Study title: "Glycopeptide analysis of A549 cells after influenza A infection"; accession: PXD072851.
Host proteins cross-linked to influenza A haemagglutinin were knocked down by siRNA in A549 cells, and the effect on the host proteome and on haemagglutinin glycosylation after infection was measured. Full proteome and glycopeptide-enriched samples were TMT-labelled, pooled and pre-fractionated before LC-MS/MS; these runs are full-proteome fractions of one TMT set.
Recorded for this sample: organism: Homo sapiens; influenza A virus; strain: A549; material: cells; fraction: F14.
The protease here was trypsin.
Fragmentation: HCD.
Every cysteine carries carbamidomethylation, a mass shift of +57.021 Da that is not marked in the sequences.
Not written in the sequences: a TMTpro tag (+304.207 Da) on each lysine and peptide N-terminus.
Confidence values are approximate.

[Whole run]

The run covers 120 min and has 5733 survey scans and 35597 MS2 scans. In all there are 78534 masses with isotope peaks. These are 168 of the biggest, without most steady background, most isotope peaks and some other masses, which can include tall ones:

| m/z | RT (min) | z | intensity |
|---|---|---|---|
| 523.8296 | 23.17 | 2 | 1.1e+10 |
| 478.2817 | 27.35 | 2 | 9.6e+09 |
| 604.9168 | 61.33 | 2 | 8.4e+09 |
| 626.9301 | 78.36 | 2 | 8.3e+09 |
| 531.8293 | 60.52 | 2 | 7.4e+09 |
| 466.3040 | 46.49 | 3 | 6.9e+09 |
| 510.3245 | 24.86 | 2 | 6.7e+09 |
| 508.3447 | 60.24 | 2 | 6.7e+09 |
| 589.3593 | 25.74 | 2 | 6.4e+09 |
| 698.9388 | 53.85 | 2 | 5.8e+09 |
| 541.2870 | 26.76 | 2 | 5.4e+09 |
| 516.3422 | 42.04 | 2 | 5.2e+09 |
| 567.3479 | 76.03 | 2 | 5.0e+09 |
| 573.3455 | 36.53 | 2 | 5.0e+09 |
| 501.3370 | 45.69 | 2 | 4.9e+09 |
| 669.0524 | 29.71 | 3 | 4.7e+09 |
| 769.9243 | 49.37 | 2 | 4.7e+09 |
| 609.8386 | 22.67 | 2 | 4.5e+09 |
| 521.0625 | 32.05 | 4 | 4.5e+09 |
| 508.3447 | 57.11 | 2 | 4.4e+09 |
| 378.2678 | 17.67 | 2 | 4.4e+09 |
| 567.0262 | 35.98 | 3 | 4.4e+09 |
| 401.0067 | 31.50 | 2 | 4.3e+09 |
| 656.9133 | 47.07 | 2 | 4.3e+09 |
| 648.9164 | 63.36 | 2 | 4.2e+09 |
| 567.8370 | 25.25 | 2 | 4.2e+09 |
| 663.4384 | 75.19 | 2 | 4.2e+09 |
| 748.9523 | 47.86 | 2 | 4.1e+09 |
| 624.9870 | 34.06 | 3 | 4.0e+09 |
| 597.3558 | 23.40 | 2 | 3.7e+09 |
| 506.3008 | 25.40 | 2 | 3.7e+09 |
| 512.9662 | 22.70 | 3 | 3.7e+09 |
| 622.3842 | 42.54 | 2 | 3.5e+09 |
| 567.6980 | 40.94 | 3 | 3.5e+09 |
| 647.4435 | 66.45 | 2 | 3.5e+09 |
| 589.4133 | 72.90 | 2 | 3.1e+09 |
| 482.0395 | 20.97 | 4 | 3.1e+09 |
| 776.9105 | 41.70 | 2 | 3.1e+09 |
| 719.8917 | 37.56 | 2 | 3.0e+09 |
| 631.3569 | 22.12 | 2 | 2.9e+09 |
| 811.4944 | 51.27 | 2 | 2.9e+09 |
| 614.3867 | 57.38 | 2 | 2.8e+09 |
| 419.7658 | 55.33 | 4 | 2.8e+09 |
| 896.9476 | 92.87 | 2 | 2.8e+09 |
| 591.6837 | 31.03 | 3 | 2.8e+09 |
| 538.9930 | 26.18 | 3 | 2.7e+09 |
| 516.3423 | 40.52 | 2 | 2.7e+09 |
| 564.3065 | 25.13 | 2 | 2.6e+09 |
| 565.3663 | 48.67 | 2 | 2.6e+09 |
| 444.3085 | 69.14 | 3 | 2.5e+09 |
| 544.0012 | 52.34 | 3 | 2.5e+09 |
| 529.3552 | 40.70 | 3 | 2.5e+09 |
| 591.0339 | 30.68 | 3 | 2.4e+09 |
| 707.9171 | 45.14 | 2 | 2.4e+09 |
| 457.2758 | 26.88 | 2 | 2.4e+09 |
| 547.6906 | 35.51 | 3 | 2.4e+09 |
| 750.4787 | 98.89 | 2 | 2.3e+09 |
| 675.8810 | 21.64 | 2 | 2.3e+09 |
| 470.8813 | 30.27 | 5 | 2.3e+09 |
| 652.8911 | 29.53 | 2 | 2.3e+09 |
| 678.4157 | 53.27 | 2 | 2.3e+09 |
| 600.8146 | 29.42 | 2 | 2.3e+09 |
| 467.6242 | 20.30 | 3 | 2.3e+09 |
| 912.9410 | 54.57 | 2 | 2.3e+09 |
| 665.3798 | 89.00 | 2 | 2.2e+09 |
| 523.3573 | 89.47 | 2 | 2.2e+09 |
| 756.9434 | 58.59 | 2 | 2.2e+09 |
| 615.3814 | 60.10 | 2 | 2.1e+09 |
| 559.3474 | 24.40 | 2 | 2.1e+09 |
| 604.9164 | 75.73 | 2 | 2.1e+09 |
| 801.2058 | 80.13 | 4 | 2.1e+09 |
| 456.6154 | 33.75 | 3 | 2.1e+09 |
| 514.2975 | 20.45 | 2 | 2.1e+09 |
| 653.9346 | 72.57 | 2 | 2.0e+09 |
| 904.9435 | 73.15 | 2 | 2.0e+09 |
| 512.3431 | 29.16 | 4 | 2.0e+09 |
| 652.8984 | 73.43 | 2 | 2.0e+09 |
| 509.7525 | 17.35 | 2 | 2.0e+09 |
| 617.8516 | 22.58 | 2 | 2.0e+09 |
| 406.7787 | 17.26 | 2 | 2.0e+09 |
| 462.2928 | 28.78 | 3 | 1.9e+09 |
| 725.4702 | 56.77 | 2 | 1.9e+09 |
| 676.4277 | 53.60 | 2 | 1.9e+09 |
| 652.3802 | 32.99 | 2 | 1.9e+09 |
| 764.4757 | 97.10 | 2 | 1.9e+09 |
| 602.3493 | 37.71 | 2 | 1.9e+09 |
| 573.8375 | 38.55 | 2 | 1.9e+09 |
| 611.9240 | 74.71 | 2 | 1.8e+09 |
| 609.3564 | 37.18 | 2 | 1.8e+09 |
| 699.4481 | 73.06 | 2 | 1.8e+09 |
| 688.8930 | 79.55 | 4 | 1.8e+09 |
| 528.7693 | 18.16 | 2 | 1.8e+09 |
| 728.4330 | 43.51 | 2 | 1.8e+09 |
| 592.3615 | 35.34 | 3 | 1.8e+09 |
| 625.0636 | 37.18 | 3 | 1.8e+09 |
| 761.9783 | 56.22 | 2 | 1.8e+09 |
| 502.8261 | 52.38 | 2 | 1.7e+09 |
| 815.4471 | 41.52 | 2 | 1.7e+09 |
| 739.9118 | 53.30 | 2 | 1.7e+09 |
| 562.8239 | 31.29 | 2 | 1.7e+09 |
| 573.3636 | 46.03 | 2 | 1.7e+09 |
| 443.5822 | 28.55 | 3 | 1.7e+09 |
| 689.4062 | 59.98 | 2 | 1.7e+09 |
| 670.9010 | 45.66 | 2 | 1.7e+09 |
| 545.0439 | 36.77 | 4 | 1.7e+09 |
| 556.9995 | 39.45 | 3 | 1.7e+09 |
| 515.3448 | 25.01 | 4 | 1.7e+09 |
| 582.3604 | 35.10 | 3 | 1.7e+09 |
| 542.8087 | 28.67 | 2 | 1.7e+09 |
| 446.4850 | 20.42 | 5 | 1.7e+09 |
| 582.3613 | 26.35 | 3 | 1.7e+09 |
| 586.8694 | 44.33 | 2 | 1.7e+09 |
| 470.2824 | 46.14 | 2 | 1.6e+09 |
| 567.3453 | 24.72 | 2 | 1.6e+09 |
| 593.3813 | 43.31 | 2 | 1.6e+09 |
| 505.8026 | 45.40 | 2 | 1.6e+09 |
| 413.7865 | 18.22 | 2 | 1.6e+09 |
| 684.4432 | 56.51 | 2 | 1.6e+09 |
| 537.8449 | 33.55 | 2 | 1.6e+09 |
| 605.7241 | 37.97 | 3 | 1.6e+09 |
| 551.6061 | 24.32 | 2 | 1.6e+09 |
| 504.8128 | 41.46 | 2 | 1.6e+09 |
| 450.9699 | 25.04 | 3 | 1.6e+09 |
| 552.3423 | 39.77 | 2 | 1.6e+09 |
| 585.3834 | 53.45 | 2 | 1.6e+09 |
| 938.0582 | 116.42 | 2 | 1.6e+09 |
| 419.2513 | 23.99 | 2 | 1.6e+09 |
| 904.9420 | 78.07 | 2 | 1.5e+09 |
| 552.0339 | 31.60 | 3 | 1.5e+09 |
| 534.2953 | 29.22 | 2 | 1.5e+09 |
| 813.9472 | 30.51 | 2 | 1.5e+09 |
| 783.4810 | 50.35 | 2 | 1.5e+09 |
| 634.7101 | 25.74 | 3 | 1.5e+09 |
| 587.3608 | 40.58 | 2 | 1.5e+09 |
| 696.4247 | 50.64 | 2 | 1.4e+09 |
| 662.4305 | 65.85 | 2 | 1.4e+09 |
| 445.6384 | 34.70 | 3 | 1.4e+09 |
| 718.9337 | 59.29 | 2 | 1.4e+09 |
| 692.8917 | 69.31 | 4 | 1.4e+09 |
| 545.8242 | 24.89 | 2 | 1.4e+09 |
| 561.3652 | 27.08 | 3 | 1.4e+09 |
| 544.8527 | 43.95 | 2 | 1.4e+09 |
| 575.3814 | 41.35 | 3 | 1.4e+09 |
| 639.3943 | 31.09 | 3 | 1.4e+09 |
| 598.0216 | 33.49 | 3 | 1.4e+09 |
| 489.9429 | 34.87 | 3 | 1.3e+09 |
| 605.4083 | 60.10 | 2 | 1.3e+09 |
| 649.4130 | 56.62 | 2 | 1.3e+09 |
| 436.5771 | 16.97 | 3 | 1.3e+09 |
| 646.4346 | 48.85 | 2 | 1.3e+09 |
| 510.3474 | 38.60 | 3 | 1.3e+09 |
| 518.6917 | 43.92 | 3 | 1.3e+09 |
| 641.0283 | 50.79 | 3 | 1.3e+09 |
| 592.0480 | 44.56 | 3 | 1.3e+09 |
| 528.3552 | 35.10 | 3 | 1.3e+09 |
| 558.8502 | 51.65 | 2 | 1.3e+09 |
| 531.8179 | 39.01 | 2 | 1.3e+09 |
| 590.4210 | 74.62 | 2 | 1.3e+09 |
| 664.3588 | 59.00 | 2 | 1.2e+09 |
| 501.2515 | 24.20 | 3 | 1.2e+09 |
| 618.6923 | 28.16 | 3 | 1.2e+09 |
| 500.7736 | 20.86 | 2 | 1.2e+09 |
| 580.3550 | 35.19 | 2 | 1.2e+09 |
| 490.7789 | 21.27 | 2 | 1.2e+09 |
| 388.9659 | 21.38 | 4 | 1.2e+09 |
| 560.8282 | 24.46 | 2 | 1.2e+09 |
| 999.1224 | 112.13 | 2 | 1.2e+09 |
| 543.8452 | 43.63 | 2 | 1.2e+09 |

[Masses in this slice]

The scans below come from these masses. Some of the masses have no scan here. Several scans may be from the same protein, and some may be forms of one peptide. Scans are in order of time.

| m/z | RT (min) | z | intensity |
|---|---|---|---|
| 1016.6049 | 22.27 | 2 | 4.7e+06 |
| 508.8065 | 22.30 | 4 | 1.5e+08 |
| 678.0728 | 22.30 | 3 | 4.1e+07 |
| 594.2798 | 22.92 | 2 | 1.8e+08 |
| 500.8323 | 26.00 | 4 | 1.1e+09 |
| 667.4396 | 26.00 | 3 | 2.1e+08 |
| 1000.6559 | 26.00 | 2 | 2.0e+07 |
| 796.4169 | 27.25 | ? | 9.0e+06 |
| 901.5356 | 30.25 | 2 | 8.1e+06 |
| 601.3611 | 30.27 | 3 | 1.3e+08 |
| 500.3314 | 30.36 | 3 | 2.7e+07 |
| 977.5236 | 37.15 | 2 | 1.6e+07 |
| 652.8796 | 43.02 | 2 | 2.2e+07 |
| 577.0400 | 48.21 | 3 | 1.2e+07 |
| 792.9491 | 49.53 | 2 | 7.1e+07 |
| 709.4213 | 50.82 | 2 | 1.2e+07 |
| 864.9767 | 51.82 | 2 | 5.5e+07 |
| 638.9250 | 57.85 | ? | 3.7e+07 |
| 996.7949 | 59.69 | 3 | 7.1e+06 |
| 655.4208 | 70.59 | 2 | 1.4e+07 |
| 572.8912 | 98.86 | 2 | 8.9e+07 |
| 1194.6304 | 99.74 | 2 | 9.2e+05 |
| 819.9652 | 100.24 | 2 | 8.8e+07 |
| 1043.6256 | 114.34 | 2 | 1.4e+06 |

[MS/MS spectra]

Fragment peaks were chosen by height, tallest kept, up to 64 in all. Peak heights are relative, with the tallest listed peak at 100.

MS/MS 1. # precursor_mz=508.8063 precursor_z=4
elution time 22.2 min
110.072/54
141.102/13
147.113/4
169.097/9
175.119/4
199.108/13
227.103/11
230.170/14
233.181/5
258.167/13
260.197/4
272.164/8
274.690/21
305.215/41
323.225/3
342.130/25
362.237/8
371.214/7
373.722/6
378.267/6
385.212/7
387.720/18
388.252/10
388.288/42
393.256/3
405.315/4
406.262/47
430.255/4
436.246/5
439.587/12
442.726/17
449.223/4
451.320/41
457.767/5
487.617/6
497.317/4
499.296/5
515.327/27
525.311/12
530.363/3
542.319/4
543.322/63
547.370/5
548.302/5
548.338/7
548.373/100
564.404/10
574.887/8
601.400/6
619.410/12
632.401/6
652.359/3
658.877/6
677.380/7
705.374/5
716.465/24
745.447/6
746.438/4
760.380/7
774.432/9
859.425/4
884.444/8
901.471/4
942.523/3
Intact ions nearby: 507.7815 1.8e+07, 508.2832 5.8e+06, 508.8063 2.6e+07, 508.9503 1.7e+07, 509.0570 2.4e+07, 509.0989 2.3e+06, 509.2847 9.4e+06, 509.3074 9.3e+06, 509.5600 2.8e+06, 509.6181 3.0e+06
Annotation: 451.320 = y1 +K, 548.373 = y2 +P, 274.690 = y2²⁺, 619.410 = y3 +A, 716.465 = y4 +P, 574.887 = y5²⁺ +K, 632.401 = y6²⁺ +D, 745.447 = y8²⁺ +PE, 406.262 = b1 +T, 543.322 = b2 +H, 272.164 = b2²⁺, 385.212 = b4²⁺ +PE, 884.444 = b5 +D, 442.726 = b5²⁺, 658.877 = b6²⁺ +K, 439.587 = b6³⁺, 530.363 = y2-H2O, 601.400 = y3-H2O, 525.311 = b2-H2O, 378.267 = a1, 515.327 = a2, 141.102 = int. PA-CO, 169.097 = int. PA, 199.108 = int. PE-CO, 227.103 = int. PE, 342.130 = int. PED, 548.338 = int. DK, 677.380 = int. EDK, 774.432 = int. PEDK, 942.523 = int. PEDKPA, 110.072 = Imm-H, 305.215 = cleaved tag
Interpretation: THPEDKPAPK 0.99
From: 5'-3' exoribonuclease 2 (XRN2, Q9H0D6)

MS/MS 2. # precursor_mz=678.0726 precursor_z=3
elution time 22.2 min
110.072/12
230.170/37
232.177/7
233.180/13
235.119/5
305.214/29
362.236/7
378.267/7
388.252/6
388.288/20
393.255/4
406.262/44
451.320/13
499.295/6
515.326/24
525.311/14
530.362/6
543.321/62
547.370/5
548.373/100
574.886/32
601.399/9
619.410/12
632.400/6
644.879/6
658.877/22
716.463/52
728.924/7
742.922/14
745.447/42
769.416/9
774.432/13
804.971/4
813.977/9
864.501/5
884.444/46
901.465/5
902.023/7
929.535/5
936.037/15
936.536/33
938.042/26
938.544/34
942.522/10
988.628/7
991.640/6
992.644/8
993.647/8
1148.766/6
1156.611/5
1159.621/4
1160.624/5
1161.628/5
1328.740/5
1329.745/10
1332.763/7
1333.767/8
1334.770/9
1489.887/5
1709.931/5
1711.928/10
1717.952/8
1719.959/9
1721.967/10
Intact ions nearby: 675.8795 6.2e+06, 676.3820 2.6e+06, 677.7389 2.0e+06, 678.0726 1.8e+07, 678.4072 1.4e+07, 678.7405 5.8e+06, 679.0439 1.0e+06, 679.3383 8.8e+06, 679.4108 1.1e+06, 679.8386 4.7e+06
The same neutral mass as scan 1, at another charge and at about the same time. The peaks in common include that scan's b6²⁺, y1, y2, y3, y4, y5²⁺, y6²⁺ and y8²⁺.
Annotation: 451.320 = y1 +K, 548.373 = y2 +P, 619.410 = y3 +A, 716.463 = y4 +P, 1148.766 = y5 +K, 574.886 = y5²⁺, 632.400 = y6²⁺ +D, 1489.887 = y8 +PE, 745.447 = y8²⁺, 813.977 = y9²⁺ +H, 406.262 = b1 +T, 543.321 = b2 +H, 769.416 = b4 +PE, 884.444 = b5 +D, 658.877 = b6²⁺ +K, 742.922 = b8²⁺ +PA, 530.362 = y2-H2O, 601.399 = y3-H2O, 804.971 = y9-H2O²⁺, 525.311 = b2-H2O, 378.267 = a1, 515.326 = a2, 235.119 = int. HP, 774.432 = int. PEDK, 942.522 = int. PEDKPA, 110.072 = Imm-H, 305.214 = cleaved tag
Interpretation: THPEDKPAPK 0.99
From: 5'-3' exoribonuclease 2 (XRN2, Q9H0D6)

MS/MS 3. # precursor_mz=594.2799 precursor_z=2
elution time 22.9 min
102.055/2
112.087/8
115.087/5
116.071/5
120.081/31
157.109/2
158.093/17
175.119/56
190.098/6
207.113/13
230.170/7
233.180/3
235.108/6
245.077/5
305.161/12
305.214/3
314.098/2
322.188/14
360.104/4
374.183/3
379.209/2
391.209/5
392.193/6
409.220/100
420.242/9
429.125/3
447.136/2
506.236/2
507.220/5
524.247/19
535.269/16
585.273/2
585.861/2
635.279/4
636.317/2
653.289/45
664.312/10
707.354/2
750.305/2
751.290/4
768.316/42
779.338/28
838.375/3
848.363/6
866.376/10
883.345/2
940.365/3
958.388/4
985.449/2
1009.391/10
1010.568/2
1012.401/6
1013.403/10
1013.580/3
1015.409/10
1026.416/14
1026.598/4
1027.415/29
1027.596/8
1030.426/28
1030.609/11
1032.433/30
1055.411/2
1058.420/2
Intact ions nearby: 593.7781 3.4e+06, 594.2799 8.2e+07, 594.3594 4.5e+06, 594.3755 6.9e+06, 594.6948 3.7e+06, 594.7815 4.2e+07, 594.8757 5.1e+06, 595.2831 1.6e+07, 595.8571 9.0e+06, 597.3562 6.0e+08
Annotation: 175.119 = y1 +R, 322.188 = y2 +F, 409.220 = y3 +S, 524.247 = y4 +D, 653.289 = y5 +E, 768.316 = y6 +D, 420.242 = b1 +D, 535.269 = b2 +D, 664.312 = b3 +E, 779.338 = b4 +D, 866.376 = b5 +S, 157.109 = y1-H2O, 158.093 = y1-NH3, 305.161 = y2-NH3, 391.209 = y3-H2O, 392.193 = y3-NH3, 506.236 = y4-H2O, 507.220 = y4-NH3, 635.279 = y5-H2O, 750.305 = y6-H2O, 751.290 = y6-NH3, 848.363 = b5-H2O, 636.317 = a3, 838.375 = a5, 585.273 = p-H2O²⁺, 207.113 = int. SF-CO, 235.108 = int. SF, 245.077 = int. DE, 360.104 = int. DED, 447.136 = int. DEDS, 102.055 = Imm-E, 112.087 = Imm-R-NH3, 120.081 = Imm-F, 305.214 = cleaved tag
Interpretation: DDEDSFR 0.99
From: 5'-3' exoribonuclease 2 (XRN2, Q9H0D6)

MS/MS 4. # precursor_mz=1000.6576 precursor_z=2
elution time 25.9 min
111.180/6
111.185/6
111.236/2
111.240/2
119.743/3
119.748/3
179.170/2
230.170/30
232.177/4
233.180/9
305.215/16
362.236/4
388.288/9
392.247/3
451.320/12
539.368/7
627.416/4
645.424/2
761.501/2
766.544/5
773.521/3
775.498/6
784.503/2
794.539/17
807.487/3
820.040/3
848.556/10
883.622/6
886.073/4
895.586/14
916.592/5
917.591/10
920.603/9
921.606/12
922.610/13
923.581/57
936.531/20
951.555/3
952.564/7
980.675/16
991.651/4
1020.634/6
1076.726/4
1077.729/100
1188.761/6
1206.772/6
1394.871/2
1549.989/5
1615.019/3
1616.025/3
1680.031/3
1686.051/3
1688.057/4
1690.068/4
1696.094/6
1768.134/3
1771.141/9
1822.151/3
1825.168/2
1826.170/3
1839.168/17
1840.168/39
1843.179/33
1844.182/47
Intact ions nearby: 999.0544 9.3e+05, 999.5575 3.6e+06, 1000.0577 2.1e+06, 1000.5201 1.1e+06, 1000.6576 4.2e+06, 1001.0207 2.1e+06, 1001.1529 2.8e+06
Annotation: 451.320 = y1 +K, 883.622 = y2 +K, 980.675 = y3 +P, 1077.729 = y4 +P, 539.368 = y4²⁺, 1206.772 = y5 +E, 820.040 = y6²⁺ +K, 362.236 = b1 +G, 794.539 = b2 +K, 923.581 = b3 +E, 1020.634 = b4 +P, 1549.989 = b6 +PK, 775.498 = b6²⁺, 1188.761 = y5-H2O, 766.544 = a2, 895.586 = a3, 991.651 = p-H2O²⁺, 627.416 = int. PPK, 305.215 = cleaved tag
Interpretation: GKEPPKK 0.99
From: Heterogeneous nuclear ribonucleoprotein D-like (HNRNPDL, O14979)

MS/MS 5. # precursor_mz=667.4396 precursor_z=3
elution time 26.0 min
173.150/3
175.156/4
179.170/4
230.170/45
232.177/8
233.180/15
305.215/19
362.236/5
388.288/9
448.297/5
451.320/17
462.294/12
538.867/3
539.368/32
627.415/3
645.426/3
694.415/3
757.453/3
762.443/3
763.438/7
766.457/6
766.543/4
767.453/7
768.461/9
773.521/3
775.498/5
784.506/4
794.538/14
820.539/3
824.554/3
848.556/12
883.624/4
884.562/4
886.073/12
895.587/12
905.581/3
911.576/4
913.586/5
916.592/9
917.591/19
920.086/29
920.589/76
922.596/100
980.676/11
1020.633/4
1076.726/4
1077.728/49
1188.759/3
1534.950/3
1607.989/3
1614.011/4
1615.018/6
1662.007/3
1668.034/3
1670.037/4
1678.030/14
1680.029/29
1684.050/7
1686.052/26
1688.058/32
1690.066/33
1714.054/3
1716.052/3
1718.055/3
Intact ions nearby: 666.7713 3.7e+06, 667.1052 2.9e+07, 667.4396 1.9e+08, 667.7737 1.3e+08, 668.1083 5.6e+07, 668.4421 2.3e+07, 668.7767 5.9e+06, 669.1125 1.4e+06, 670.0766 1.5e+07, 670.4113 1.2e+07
Same neutral mass as scan 4, in a different charge state and at about the same time. The peaks in common include that scan's b2, b4, b6²⁺, y1, y2, y3, y4 and y4²⁺.
Annotation: 451.320 = y1 +K, 883.624 = y2 +K, 980.676 = y3 +P, 1077.728 = y4 +P, 539.368 = y4²⁺, 362.236 = b1 +G, 794.538 = b2 +K, 462.294 = b3²⁺ +E, 1020.633 = b4 +P, 775.498 = b6²⁺ +PK, 1188.759 = y5-H2O, 766.543 = a2, 895.587 = a3, 627.415 = int. PPK, 305.215 = cleaved tag
Interpretation: GKEPPKK 0.99
From: Heterogeneous nuclear ribonucleoprotein D-like (HNRNPDL, O14979)

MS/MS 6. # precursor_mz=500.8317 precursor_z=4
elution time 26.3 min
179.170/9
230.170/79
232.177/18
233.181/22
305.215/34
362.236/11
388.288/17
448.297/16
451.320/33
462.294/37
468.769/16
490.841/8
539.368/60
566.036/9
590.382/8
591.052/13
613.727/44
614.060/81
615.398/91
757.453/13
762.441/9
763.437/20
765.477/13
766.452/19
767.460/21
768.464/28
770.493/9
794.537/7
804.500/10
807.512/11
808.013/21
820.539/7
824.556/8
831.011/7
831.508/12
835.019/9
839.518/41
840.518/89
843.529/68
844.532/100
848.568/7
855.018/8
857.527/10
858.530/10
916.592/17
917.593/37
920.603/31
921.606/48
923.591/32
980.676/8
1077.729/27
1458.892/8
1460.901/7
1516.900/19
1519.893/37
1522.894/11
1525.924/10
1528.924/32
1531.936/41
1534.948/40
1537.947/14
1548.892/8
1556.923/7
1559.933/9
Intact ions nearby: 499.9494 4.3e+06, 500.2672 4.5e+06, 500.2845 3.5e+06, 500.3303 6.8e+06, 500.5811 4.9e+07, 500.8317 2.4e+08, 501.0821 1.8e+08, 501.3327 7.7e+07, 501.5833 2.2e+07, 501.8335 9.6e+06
The same neutral mass as scan 5, at another charge and at about the same time. Shared peaks include that scan's b1, b2, b3²⁺, y1, y3, y4 and y4²⁺.
Annotation: 451.320 = y1 +K, 980.676 = y3 +PK, 490.841 = y3²⁺, 1077.729 = y4 +P, 539.368 = y4²⁺, 362.236 = b1 +G, 794.537 = b2 +K, 462.294 = b3²⁺ +E, 305.215 = cleaved tag
Interpretation: GKEPPKK 0.90
From: Heterogeneous nuclear ribonucleoprotein D-like (HNRNPDL, O14979)

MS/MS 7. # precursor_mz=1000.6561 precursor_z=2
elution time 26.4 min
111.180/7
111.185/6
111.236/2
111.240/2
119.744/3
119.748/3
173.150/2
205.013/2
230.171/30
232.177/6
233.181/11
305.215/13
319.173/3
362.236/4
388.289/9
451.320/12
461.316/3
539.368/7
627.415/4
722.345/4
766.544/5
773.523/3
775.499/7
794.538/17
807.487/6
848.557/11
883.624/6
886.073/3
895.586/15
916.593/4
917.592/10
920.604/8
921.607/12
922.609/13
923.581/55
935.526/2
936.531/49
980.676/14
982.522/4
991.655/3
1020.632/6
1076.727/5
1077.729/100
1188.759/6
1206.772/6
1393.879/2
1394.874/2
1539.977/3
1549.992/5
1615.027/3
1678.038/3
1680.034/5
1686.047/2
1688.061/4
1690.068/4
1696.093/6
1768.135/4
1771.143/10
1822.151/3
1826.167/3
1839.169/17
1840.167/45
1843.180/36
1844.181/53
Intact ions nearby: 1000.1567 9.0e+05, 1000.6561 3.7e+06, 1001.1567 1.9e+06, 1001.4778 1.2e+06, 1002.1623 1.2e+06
Same neutral mass as scan 6, in a different charge state and at about the same time. Recurring here: that scan's b1, b2, y1, y3, y4 and y4²⁺.
Annotation: 451.320 = y1 +K, 883.624 = y2 +K, 980.676 = y3 +P, 1077.729 = y4 +P, 539.368 = y4²⁺, 1206.772 = y5 +E, 362.236 = b1 +G, 794.538 = b2 +K, 923.581 = b3 +E, 1020.632 = b4 +P, 1549.992 = b6 +PK, 775.499 = b6²⁺, 1188.759 = y5-H2O, 766.544 = a2, 895.586 = a3, 991.655 = p-H2O²⁺, 627.415 = int. PPK, 305.215 = cleaved tag
Interpretation: GKEPPKK 0.99
From: Heterogeneous nuclear ribonucleoprotein D-like (HNRNPDL, O14979)

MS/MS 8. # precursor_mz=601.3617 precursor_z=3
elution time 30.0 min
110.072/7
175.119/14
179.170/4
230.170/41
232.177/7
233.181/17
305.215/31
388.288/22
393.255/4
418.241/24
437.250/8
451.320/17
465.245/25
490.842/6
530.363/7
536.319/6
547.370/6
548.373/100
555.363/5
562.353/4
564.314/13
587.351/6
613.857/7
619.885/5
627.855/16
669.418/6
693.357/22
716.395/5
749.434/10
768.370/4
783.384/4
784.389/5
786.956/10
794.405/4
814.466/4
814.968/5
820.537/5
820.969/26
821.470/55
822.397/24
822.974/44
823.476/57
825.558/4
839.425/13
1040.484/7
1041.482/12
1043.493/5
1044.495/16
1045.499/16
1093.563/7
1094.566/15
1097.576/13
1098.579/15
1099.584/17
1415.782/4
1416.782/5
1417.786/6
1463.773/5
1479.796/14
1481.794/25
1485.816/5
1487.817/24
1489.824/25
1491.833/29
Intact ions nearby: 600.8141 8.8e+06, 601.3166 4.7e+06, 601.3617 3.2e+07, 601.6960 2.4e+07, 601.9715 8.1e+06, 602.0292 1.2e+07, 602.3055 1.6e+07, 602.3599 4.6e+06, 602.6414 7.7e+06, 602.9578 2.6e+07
Annotation: 451.320 = y1 +K, 548.373 = y2 +P, 490.842 = y3²⁺ +K, 555.363 = y4²⁺ +E, 619.885 = y5²⁺ +E, 669.418 = y6²⁺ +V, 465.245 = b1 +C, 564.314 = b2 +V, 693.357 = b3 +E, 822.397 = b4 +E, 627.855 = b5²⁺ +K, 530.363 = y2-H2O, 437.250 = a1, 536.319 = a2, 794.405 = a4, 305.215 = cleaved tag
Interpretation: CVEEKPK 0.99
From: 5'-3' exoribonuclease 2 (XRN2, Q9H0D6)

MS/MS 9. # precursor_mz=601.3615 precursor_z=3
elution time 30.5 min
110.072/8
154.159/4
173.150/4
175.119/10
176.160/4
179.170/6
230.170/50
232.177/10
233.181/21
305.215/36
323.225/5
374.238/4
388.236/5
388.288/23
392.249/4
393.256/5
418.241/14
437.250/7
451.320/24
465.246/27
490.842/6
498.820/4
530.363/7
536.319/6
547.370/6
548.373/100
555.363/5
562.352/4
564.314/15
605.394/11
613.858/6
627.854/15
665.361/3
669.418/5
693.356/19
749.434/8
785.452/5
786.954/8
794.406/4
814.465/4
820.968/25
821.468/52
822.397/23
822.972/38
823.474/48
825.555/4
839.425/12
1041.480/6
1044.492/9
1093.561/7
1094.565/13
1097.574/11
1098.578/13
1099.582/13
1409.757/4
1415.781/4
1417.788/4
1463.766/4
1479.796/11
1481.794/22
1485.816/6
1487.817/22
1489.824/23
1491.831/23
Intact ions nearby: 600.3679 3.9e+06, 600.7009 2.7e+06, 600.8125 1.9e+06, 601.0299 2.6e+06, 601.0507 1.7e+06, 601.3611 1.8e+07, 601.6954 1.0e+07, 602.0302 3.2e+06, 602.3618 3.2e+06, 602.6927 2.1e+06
The same precursor as scan 8. Recurring here: scan 8's b3, b4, b5²⁺, y1, y2, y3²⁺, y4²⁺ and y6²⁺.
Annotation: 451.320 = y1 +K, 548.373 = y2 +P, 490.842 = y3²⁺ +K, 555.363 = y4²⁺ +E, 669.418 = y6²⁺ +VE, 465.246 = b1 +C, 564.314 = b2 +V, 693.356 = b3 +E, 822.397 = b4 +E, 627.854 = b5²⁺ +K, 530.363 = y2-H2O, 437.250 = a1, 536.319 = a2, 665.361 = a3, 794.406 = a4, 305.215 = cleaved tag
Interpretation: CVEEKPK 0.99
From: 5'-3' exoribonuclease 2 (XRN2, Q9H0D6)

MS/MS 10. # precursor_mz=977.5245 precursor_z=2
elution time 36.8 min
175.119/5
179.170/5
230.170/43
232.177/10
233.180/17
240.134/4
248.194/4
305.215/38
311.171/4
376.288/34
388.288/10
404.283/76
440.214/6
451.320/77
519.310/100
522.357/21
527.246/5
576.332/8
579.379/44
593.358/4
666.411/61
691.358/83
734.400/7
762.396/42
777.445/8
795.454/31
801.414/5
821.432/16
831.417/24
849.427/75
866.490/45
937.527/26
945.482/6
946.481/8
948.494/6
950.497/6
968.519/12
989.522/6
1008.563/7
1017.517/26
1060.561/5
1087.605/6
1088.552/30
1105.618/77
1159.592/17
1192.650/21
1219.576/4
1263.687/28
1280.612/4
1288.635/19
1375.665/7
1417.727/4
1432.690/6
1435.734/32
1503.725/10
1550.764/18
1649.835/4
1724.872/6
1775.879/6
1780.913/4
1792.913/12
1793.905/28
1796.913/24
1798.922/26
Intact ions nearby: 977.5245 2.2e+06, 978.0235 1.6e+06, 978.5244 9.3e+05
Annotation: 451.320 = y1 +K, 522.357 = y2 +A, 579.379 = y3 +G, 666.411 = y4 +S, 795.454 = y5 +E, 866.490 = y6 +A, 937.527 = y7 +A, 1008.563 = y8 +A, 1105.618 = y9 +P, 1192.650 = y10 +S, 1263.687 = y11 +A, 1435.734 = y13 +GD, 1550.764 = y14 +N[+0.9840], 404.283 = b1 +V, 519.310 = b2 +N[+0.9840], 576.332 = b3 +G, 691.358 = b4 +D, 762.396 = b5 +A, 849.427 = b6 +S, 946.481 = b7 +P, 1017.517 = b8 +A, 1088.552 = b9 +A, 1159.592 = b10 +A, 1288.635 = b11 +E, 1375.665 = b12 +S, 1432.690 = b13 +G, 1503.725 = b14 +A, 777.445 = y5-H2O, 1087.605 = y9-H2O, 1417.727 = y13-H2O, 831.417 = b6-H2O, 376.288 = a1, 734.400 = a5, 821.432 = a6, 989.522 = a8, 1060.561 = a9, 968.519 = p-H2O²⁺, 240.134 = int. PAA, 311.171 = int. PAAA, 440.214 = int. PAAAE, 527.246 = int. PAAAES, 305.215 = cleaved tag
Interpretation: VN[+0.9840]GDASPAAAESGAK 0.99
From: Myristoylated alanine-rich C-kinase substrate (MARCKS, P29966)

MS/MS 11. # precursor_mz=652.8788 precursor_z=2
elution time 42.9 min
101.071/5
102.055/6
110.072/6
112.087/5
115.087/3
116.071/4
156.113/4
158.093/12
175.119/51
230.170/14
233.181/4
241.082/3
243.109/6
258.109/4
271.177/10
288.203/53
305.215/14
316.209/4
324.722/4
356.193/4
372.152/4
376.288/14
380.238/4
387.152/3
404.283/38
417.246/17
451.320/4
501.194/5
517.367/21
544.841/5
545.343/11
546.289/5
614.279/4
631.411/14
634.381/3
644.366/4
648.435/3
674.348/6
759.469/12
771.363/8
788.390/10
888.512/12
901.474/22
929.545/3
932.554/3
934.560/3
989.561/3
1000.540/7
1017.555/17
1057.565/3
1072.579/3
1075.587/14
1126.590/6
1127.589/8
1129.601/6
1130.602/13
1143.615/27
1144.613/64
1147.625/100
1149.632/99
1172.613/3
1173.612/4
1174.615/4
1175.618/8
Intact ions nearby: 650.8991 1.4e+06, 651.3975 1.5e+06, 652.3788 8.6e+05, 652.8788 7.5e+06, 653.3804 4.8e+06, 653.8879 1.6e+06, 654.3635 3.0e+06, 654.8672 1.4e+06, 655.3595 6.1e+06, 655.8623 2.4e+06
Annotation: 175.119 = y1 +R, 288.203 = y2 +L, 417.246 = y3 +E, 546.289 = y4 +E, 674.348 = y5 +Q, 788.390 = y6 +N, 901.474 = y7 +I, 404.283 = b1 +V, 517.367 = b2 +I, 631.411 = b3 +N, 759.469 = b4 +Q, 888.512 = b5 +E, 1017.555 = b6 +E, 158.093 = y1-NH3, 271.177 = y2-NH3, 771.363 = y6-NH3, 376.288 = a1, 989.561 = a6, 644.366 = p-NH3²⁺, 356.193 = int. INQ, 372.152 = int. NQE, 387.152 = int. QEE, 501.194 = int. NQEE, 101.071 = Imm-Q, 102.055 = Imm-E, 112.087 = Imm-R-NH3, 305.215 = cleaved tag
Interpretation: VINQEELR 0.99
From: Zinc finger protein 830 (ZNF830, Q96NB3)

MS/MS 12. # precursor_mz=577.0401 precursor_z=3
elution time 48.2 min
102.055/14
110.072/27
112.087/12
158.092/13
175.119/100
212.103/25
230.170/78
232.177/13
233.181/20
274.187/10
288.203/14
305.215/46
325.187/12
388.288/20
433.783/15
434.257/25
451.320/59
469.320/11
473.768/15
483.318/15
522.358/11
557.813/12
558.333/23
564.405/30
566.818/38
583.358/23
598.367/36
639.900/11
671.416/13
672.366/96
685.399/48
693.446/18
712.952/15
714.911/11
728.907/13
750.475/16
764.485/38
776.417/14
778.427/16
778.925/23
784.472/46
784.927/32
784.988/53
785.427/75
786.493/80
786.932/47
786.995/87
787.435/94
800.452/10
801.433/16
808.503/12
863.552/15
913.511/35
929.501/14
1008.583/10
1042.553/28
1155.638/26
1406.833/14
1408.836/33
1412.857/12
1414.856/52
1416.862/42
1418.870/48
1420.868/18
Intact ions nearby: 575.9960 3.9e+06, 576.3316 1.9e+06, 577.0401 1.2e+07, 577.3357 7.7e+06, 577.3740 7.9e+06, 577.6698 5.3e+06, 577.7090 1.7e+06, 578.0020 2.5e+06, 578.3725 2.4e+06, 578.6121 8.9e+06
Annotation: 451.320 = y1 +K, 564.405 = y2 +L, 693.446 = y3 +E, 764.485 = y4 +A, 863.552 = y5 +V, 434.257 = b1 +E, 433.783 = b2²⁺ +K, 483.318 = b3²⁺ +V, 583.358 = b5²⁺ +AE, 639.900 = b6²⁺ +L, 102.055 = Imm-E, 305.215 = cleaved tag
Interpretation: EKVAELK 0.90
From: Zinc finger protein 830 (ZNF830, Q96NB3) (or a close relative)

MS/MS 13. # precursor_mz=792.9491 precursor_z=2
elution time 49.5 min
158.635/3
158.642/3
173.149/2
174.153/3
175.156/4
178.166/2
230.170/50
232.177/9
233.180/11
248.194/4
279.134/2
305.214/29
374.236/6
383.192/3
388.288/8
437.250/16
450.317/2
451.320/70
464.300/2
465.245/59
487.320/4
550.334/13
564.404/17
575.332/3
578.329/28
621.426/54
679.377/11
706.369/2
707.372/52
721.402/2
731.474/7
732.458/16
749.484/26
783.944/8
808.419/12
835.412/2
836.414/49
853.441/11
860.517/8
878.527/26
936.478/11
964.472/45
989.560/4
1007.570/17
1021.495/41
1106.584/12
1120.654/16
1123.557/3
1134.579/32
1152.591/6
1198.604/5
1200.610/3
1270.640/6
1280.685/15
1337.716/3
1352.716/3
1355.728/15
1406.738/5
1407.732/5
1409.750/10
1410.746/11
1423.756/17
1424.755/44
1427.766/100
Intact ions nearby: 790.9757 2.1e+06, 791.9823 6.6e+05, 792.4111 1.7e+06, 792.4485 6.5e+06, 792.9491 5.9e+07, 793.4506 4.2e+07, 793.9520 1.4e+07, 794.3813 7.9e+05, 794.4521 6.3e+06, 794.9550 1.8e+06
Annotation: 451.320 = y1 +K, 564.404 = y2 +L, 621.426 = y3 +G, 749.484 = y4 +Q, 878.527 = y5 +E, 1007.570 = y6 +E, 1120.654 = y7 +L, 465.245 = b1 +C, 578.329 = b2 +L, 707.372 = b3 +E, 836.414 = b4 +E, 964.472 = b5 +Q, 1021.495 = b6 +G, 1134.579 = b7 +L, 731.474 = y4-H2O, 732.458 = y4-NH3, 860.517 = y5-H2O, 989.560 = y6-H2O, 437.250 = a1, 550.334 = a2, 679.377 = a3, 808.419 = a4, 936.478 = a5, 1106.584 = a7, 783.944 = p-H2O²⁺, 305.214 = cleaved tag
Interpretation: CLEEQGLK 0.99
From: CTP synthase 1 (CTPS1, P17812)

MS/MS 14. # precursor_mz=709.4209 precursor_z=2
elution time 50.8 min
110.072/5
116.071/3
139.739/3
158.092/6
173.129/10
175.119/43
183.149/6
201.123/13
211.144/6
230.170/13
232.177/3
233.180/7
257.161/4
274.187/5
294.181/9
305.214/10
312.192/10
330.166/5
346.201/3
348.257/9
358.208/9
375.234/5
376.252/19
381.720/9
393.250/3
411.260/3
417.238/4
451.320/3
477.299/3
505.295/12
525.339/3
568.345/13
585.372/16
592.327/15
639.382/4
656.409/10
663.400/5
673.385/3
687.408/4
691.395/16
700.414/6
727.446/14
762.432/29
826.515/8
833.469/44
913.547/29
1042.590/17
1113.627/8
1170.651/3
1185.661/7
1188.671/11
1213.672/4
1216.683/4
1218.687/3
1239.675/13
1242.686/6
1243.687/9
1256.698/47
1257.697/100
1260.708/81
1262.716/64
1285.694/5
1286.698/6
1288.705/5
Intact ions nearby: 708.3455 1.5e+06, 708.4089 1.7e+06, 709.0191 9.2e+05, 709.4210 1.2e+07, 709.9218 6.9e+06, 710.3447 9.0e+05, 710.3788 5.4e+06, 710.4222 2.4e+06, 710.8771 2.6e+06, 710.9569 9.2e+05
Annotation: 175.119 = y1 +R, 274.187 = y2 +V, 375.234 = y3 +T, 585.372 = y5 +PI, 656.409 = y6 +A, 727.446 = y7 +A, 826.515 = y8 +V, 913.547 = y9 +S, 1042.590 = y10 +E, 376.252 = b1 +A, 505.295 = b2 +E, 592.327 = b3 +S, 691.395 = b4 +V, 762.432 = b5 +A, 833.469 = b6 +A, 158.092 = y1-NH3, 257.161 = y2-NH3, 358.208 = y3-NH3, 568.345 = y5-NH3, 639.382 = y6-NH3, 673.385 = b4-H2O, 348.257 = a1, 477.299 = a2, 663.400 = a4, 700.414 = p-H2O²⁺, 294.181 = int. PIT-H2O, 312.192 = int. PIT, 411.260 = int. PITV, 305.214 = cleaved tag
Interpretation: AESVAAPITVR 0.99
From: Ubiquitin carboxyl-terminal hydrolase 47 (USP47, Q96K76)

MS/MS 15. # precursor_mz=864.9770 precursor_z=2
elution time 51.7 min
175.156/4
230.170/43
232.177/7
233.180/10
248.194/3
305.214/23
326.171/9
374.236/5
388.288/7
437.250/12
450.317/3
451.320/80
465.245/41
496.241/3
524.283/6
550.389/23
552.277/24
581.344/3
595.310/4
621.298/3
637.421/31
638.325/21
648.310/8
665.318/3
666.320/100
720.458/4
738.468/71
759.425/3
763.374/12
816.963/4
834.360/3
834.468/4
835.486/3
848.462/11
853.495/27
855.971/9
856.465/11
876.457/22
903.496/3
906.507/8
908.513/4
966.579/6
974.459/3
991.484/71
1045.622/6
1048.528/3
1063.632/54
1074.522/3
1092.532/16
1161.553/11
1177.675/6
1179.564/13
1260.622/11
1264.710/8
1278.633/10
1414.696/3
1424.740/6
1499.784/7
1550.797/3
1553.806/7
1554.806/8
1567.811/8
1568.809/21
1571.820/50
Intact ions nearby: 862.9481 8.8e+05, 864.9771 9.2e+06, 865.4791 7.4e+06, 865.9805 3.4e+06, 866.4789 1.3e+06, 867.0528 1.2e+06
Annotation: 451.320 = y1 +K, 550.389 = y2 +V, 637.421 = y3 +S, 738.468 = y4 +T, 853.495 = y5 +D, 966.579 = y6 +L, 1063.632 = y7 +P, 1177.675 = y8 +N, 1264.710 = y9 +S, 465.245 = b1 +C, 552.277 = b2 +S, 666.320 = b3 +N, 763.374 = b4 +P, 876.457 = b5 +L, 991.484 = b6 +D, 1092.532 = b7 +T, 1179.564 = b8 +S, 1278.633 = b9 +V, 720.458 = y4-H2O, 835.486 = y5-H2O, 1045.622 = y7-H2O, 648.310 = b3-H2O, 974.459 = b6-NH3, 1074.522 = b7-H2O, 1161.553 = b8-H2O, 1260.622 = b9-H2O, 437.250 = a1, 524.283 = a2, 638.325 = a3, 848.462 = a5, 855.971 = p-H2O²⁺, 856.465 = p-NH3²⁺, 326.171 = int. PLD, 305.214 = cleaved tag
Interpretation: CSNPLDTSVK 0.99
From: CTP synthase 1 (CTPS1, P17812)

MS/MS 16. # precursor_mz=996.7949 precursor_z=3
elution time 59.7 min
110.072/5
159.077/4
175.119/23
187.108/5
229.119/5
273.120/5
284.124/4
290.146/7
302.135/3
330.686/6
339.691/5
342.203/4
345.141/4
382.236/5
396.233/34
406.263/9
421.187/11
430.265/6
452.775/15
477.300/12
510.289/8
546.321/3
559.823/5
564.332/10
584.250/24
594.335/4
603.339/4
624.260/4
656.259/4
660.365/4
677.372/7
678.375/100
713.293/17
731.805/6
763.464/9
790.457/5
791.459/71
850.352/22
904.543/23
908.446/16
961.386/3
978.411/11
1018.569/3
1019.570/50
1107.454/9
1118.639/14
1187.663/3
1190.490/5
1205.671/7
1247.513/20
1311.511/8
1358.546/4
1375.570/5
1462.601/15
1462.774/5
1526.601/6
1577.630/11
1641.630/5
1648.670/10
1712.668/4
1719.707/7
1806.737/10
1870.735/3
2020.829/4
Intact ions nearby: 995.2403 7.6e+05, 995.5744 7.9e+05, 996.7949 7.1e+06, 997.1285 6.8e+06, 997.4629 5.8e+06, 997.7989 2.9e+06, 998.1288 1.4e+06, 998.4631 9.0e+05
Annotation: 175.119 = y1 +R, 290.146 = y2 +D, 421.187 = y3 +M, 584.250 = y4 +Y, 713.293 = y5 +E, 850.352 = y6 +H, 978.411 = y7 +Q, 1107.454 = y8 +E, 1311.511 = y10 +GM[+15.9949], 656.259 = y10²⁺, 1526.601 = y12 +SQ, 1641.630 = y13 +D, 1712.668 = y14 +A, 1870.735 = y16 +SA, 406.263 = b1 +T, 477.300 = b2 +A, 564.332 = b3 +S, 678.375 = b4 +N, 791.459 = b5 +I, 904.543 = b6 +I, 1019.570 = b7 +D, 1118.639 = b8 +V, 1205.671 = b9 +S, 1462.774 = b12 +AAD, 273.120 = y2-NH3, 961.386 = y7-NH3, 1190.490 = y9-CH4SO, 1247.513 = y10-CH4SO, 624.260 = y10-CH4SO²⁺, 1375.570 = y11-CH4SO, 1462.601 = y12-CH4SO, 1577.630 = y13-CH4SO, 1648.670 = y14-CH4SO, 1719.707 = y15-CH4SO, 1806.737 = y16-CH4SO, 2020.829 = y18-CH4SO, 546.321 = b3-H2O, 660.365 = b4-H2O, 1187.663 = b9-H2O, 763.464 = a5, 159.077 = int. AS, 187.108 = int. VS, 229.119 = int. ID, 284.124 = int. DVS-H2O, 302.135 = int. DVS, 342.203 = int. IID, 345.141 = int. SAAD, 110.072 = Imm-H
Interpretation: TASNIIDVSAADSQGM[+15.9949]EQHEYMDR 0.99
From: Ragulator complex protein LAMTOR1 (LAMTOR1, Q6IAA8)

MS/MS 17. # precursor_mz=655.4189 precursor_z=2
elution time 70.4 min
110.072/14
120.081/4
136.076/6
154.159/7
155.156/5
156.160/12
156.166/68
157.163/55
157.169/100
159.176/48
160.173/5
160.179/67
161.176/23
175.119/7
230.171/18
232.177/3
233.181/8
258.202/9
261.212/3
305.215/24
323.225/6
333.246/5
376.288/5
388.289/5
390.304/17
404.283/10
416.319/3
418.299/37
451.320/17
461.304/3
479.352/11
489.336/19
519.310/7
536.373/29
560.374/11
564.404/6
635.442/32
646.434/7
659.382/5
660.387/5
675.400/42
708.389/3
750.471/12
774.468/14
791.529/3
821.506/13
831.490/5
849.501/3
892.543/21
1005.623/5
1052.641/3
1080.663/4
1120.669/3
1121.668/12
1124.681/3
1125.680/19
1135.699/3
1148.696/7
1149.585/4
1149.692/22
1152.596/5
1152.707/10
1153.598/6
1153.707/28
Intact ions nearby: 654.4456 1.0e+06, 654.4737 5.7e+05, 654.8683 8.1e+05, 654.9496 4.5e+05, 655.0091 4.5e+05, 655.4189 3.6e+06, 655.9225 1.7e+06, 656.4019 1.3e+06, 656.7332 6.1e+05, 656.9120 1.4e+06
Annotation: 451.320 = y1 +K, 564.404 = y2 +L, 635.442 = y3 +A, 750.471 = y4 +D, 821.506 = y5 +A, 892.543 = y6 +A, 418.299 = b1 +L, 489.336 = b2 +A, 560.374 = b3 +A, 675.400 = b4 +D, 390.304 = a1, 305.215 = cleaved tag
Interpretation: LAADALK 0.60; or ALADALK 0.15

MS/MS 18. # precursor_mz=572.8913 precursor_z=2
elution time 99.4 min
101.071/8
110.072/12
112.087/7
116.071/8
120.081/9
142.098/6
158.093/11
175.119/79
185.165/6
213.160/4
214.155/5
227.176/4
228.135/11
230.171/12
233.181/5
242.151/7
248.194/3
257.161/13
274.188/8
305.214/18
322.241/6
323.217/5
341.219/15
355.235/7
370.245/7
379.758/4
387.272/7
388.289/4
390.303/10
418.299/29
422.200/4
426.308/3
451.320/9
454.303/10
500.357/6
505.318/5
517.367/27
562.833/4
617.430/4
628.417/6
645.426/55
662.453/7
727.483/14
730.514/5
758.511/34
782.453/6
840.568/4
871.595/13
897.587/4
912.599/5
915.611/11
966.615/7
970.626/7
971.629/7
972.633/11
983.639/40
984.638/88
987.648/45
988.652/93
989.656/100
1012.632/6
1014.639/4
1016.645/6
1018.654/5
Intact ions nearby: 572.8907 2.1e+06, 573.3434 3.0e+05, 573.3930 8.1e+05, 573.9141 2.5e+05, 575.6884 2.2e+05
Annotation: 175.119 = y1 +R, 274.188 = y2 +V, 387.272 = y3 +L, 500.357 = y4 +L, 628.417 = y5 +Q, 727.483 = y6 +V, 418.299 = b1 +L, 517.367 = b2 +V, 645.426 = b3 +Q, 758.511 = b4 +L, 871.595 = b5 +L, 158.093 = y1-NH3, 257.161 = y2-NH3, 370.245 = y3-NH3, 390.303 = a1, 617.430 = a3, 730.514 = a4, 341.219 = int. VQL, 355.235 = int. QLL, 454.303 = int. VQLL, 101.071 = Imm-Q, 112.087 = Imm-R-NH3, 305.214 = cleaved tag
Interpretation: LVQLLVR 0.99
From: Catenin beta-1 (CTNNB1, P35222) (or a close relative)

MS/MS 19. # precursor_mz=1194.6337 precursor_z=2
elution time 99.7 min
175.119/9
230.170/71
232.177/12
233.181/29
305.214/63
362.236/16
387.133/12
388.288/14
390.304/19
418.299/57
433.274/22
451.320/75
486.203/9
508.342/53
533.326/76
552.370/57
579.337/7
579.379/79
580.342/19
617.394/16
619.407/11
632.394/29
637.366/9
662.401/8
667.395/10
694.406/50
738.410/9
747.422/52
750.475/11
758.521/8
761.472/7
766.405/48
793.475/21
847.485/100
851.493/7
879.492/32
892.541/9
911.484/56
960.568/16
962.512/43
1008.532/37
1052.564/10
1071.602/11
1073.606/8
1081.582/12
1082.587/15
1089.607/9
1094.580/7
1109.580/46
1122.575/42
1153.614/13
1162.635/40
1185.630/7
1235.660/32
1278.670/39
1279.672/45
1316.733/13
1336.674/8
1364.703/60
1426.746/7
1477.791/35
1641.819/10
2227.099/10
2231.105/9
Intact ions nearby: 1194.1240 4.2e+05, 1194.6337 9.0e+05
Annotation: 451.320 = y1 +K, 552.370 = y2 +T, 667.395 = y3 +D, 911.484 = y5 +PM[+15.9949], 1153.614 = y7 +EL, 362.236 = b1 +G, 433.274 = b2 +A, 580.342 = b3 +F, 637.366 = b4 +G, 766.405 = b5 +E, 879.492 = b6 +I, 1008.532 = b7 +E, 1122.575 = b8 +N, 1235.660 = b9 +I, 1364.703 = b10 +E, 1477.791 = b11 +L, 847.485 = y5-CH4SO, 960.568 = y6-CH4SO, 1089.607 = y7-CH4SO, 1316.733 = y9-CH4SO, 738.410 = a5, 851.493 = a6, 1094.580 = a8, 1162.635 = p-CH4SO²⁺, 1185.630 = p-H2O²⁺, 305.214 = cleaved tag
Interpretation: GAFGEIENIELPM[+15.9949]DTK 0.99
From: Heterogeneous nuclear ribonucleoprotein D-like (HNRNPDL, O14979)

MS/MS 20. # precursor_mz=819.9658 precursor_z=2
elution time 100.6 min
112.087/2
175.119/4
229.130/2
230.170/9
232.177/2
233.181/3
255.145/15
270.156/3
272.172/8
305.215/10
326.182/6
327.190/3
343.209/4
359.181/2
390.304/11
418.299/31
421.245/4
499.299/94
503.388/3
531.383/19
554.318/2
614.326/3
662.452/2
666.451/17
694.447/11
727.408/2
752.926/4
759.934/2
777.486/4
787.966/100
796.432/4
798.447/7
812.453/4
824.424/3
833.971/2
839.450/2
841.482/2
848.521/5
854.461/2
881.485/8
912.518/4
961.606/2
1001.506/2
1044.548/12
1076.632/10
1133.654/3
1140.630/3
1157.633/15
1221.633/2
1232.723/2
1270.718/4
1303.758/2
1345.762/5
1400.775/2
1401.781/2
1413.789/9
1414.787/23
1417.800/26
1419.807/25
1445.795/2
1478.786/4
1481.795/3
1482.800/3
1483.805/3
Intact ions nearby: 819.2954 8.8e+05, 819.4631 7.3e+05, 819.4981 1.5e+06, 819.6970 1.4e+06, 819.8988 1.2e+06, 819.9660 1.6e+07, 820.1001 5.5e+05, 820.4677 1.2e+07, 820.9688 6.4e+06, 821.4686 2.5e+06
Annotation: 175.119 = y1 +R, 272.172 = y2 +P, 343.209 = y3 +A, 499.299 = y5 +GV, 614.326 = y6 +D, 727.408 = y7 +I, 798.447 = y8 +A, 1221.633 = y11 +LYM[+15.9949], 418.299 = b1 +L, 531.383 = b2 +L, 694.447 = b3 +Y, 841.482 = b4 +M[+15.9949], 912.518 = b5 +A, 1140.630 = b7 +ID, 255.145 = y2-NH3, 326.182 = y3-NH3, 881.485 = y9-CH4SO, 1044.548 = y10-CH4SO, 1157.633 = y11-CH4SO, 777.486 = b4-CH4SO, 848.521 = b5-CH4SO, 961.606 = b6-CH4SO, 1076.632 = b7-CH4SO, 1133.654 = b8-CH4SO, 1232.723 = b9-CH4SO, 1303.758 = b10-CH4SO, 390.304 = a1, 503.388 = a2, 666.451 = a3, 787.966 = p-CH4SO²⁺, 112.087 = Imm-R-NH3, 305.215 = cleaved tag
Interpretation: LLYM[+15.9949]AIDGVAPR 0.99
From: 5'-3' exoribonuclease 2 (XRN2, Q9H0D6)

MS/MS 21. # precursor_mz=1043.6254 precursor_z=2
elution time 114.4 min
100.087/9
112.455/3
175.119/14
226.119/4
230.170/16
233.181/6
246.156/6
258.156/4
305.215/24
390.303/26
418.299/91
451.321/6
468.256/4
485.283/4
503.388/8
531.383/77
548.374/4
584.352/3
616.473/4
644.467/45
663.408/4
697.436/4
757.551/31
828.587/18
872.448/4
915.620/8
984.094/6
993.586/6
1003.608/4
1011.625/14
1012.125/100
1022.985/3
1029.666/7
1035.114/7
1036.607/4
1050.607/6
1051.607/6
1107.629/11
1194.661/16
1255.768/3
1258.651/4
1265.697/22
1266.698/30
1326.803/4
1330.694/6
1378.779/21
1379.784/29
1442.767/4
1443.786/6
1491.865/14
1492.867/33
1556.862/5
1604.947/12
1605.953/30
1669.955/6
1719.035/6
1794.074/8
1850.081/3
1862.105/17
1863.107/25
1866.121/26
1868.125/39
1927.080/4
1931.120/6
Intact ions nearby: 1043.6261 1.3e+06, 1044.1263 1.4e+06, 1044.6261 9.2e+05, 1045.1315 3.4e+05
Annotation: 175.119 = y1 +R, 1258.651 = y12, 1442.767 = y14 +LA, 418.299 = b1 +L, 531.383 = b2 +I, 644.467 = b3 +I, 757.551 = b4 +L, 828.587 = b5 +A, 915.620 = b6 +S, 1029.666 = b8 +GG, 258.156 = y2-CH4SO, 485.283 = y4-CH4SO, 584.352 = y5-CH4SO, 697.436 = y6-CH4SO, 993.586 = y9-CH4SO, 1050.607 = y10-CH4SO, 1107.629 = y11-CH4SO, 1194.661 = y12-CH4SO, 1265.697 = y13-CH4SO, 1378.779 = y14-CH4SO, 1491.865 = y15-CH4SO, 1604.947 = y16-CH4SO, 390.303 = a1, 503.388 = a2, 616.473 = a3, 1011.625 = p-CH4SO²⁺, 1035.114 = p-NH3²⁺, 305.215 = cleaved tag, 1051.607 = y10-CH4SO isotope, 1266.698 = y13-CH4SO isotope, 1379.784 = y14-CH4SO isotope
Interpretation: LIILASGGPQALVNIM[+15.9949]R 0.99
From: Catenin beta-1 (CTNNB1, P35222)

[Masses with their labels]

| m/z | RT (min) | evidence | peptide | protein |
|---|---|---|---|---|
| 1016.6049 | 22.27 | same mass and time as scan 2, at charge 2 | THPEDKPAPK | XRN2 |
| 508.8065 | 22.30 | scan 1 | THPEDKPAPK | XRN2 |
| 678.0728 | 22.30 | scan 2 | THPEDKPAPK | XRN2 |
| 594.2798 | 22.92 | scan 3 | DDEDSFR | XRN2 |
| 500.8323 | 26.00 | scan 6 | GKEPPKK | HNRNPDL |
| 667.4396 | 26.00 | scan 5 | GKEPPKK | HNRNPDL |
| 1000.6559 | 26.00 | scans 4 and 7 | GKEPPKK | HNRNPDL |
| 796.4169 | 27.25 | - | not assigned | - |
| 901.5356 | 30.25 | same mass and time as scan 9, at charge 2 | CVEEKPK | XRN2 |
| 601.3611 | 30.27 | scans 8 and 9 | CVEEKPK | XRN2 |
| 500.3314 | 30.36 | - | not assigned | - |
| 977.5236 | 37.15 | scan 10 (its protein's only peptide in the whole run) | VN[+0.9840]GDASPAAAESGAK | MARCKS (rests on one peptide) |
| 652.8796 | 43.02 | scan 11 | VINQEELR | ZNF830 |
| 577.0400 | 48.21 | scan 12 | EKVAELK | ZNF830 (or a close relative) |
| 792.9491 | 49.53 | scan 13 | CLEEQGLK | CTPS1 |
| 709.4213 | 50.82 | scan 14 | AESVAAPITVR | USP47 |
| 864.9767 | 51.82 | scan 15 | CSNPLDTSVK | CTPS1 |
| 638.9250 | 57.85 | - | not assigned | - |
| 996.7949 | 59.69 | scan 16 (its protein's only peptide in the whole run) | TASNIIDVSAADSQGM[+15.9949]EQHEYMDR | LAMTOR1 (rests on one peptide) |
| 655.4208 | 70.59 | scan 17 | LAADALK (uncertain) | - |
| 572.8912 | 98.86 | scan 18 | LVQLLVR | CTNNB1 (or a close relative) |
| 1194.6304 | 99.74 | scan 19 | GAFGEIENIELPM[+15.9949]DTK | HNRNPDL |
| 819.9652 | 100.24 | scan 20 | LLYM[+15.9949]AIDGVAPR | XRN2 |
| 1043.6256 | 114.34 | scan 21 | LIILASGGPQALVNIM[+15.9949]R | CTNNB1 |

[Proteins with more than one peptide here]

- Scans 1, 2, 3, 8, 9 and 20: 4 peptides of 5'-3' exoribonuclease 2 (XRN2, Q9H0D6). These scans cover residues 21-27, 63-72, 97-108 and 409-415 of its 950 residues.
- Scans 4, 5, 6, 7 and 19: 2 peptides of Heterogeneous nuclear ribonucleoprotein D-like (HNRNPDL, O14979). These scans cover residues 228-234 and 254-269 of its 420 residues.
- Scans 11 and 12: 2 peptides of Zinc finger protein 830 (ZNF830, Q96NB3). These scans cover residues 15-22 and 77-83 of its 372 residues. 1 of the peptides could also come from a close relative.
- Scans 13 and 15: 2 peptides of CTP synthase 1 (CTPS1, P17812). These scans cover residues 218-227 and 491-498 of its 591 residues.
- Scans 18 and 21: 2 peptides of Catenin beta-1 (CTNNB1, P35222). These scans cover residues 313-329 and 536-542 of its 781 residues. 1 of the peptides could also come from a close relative.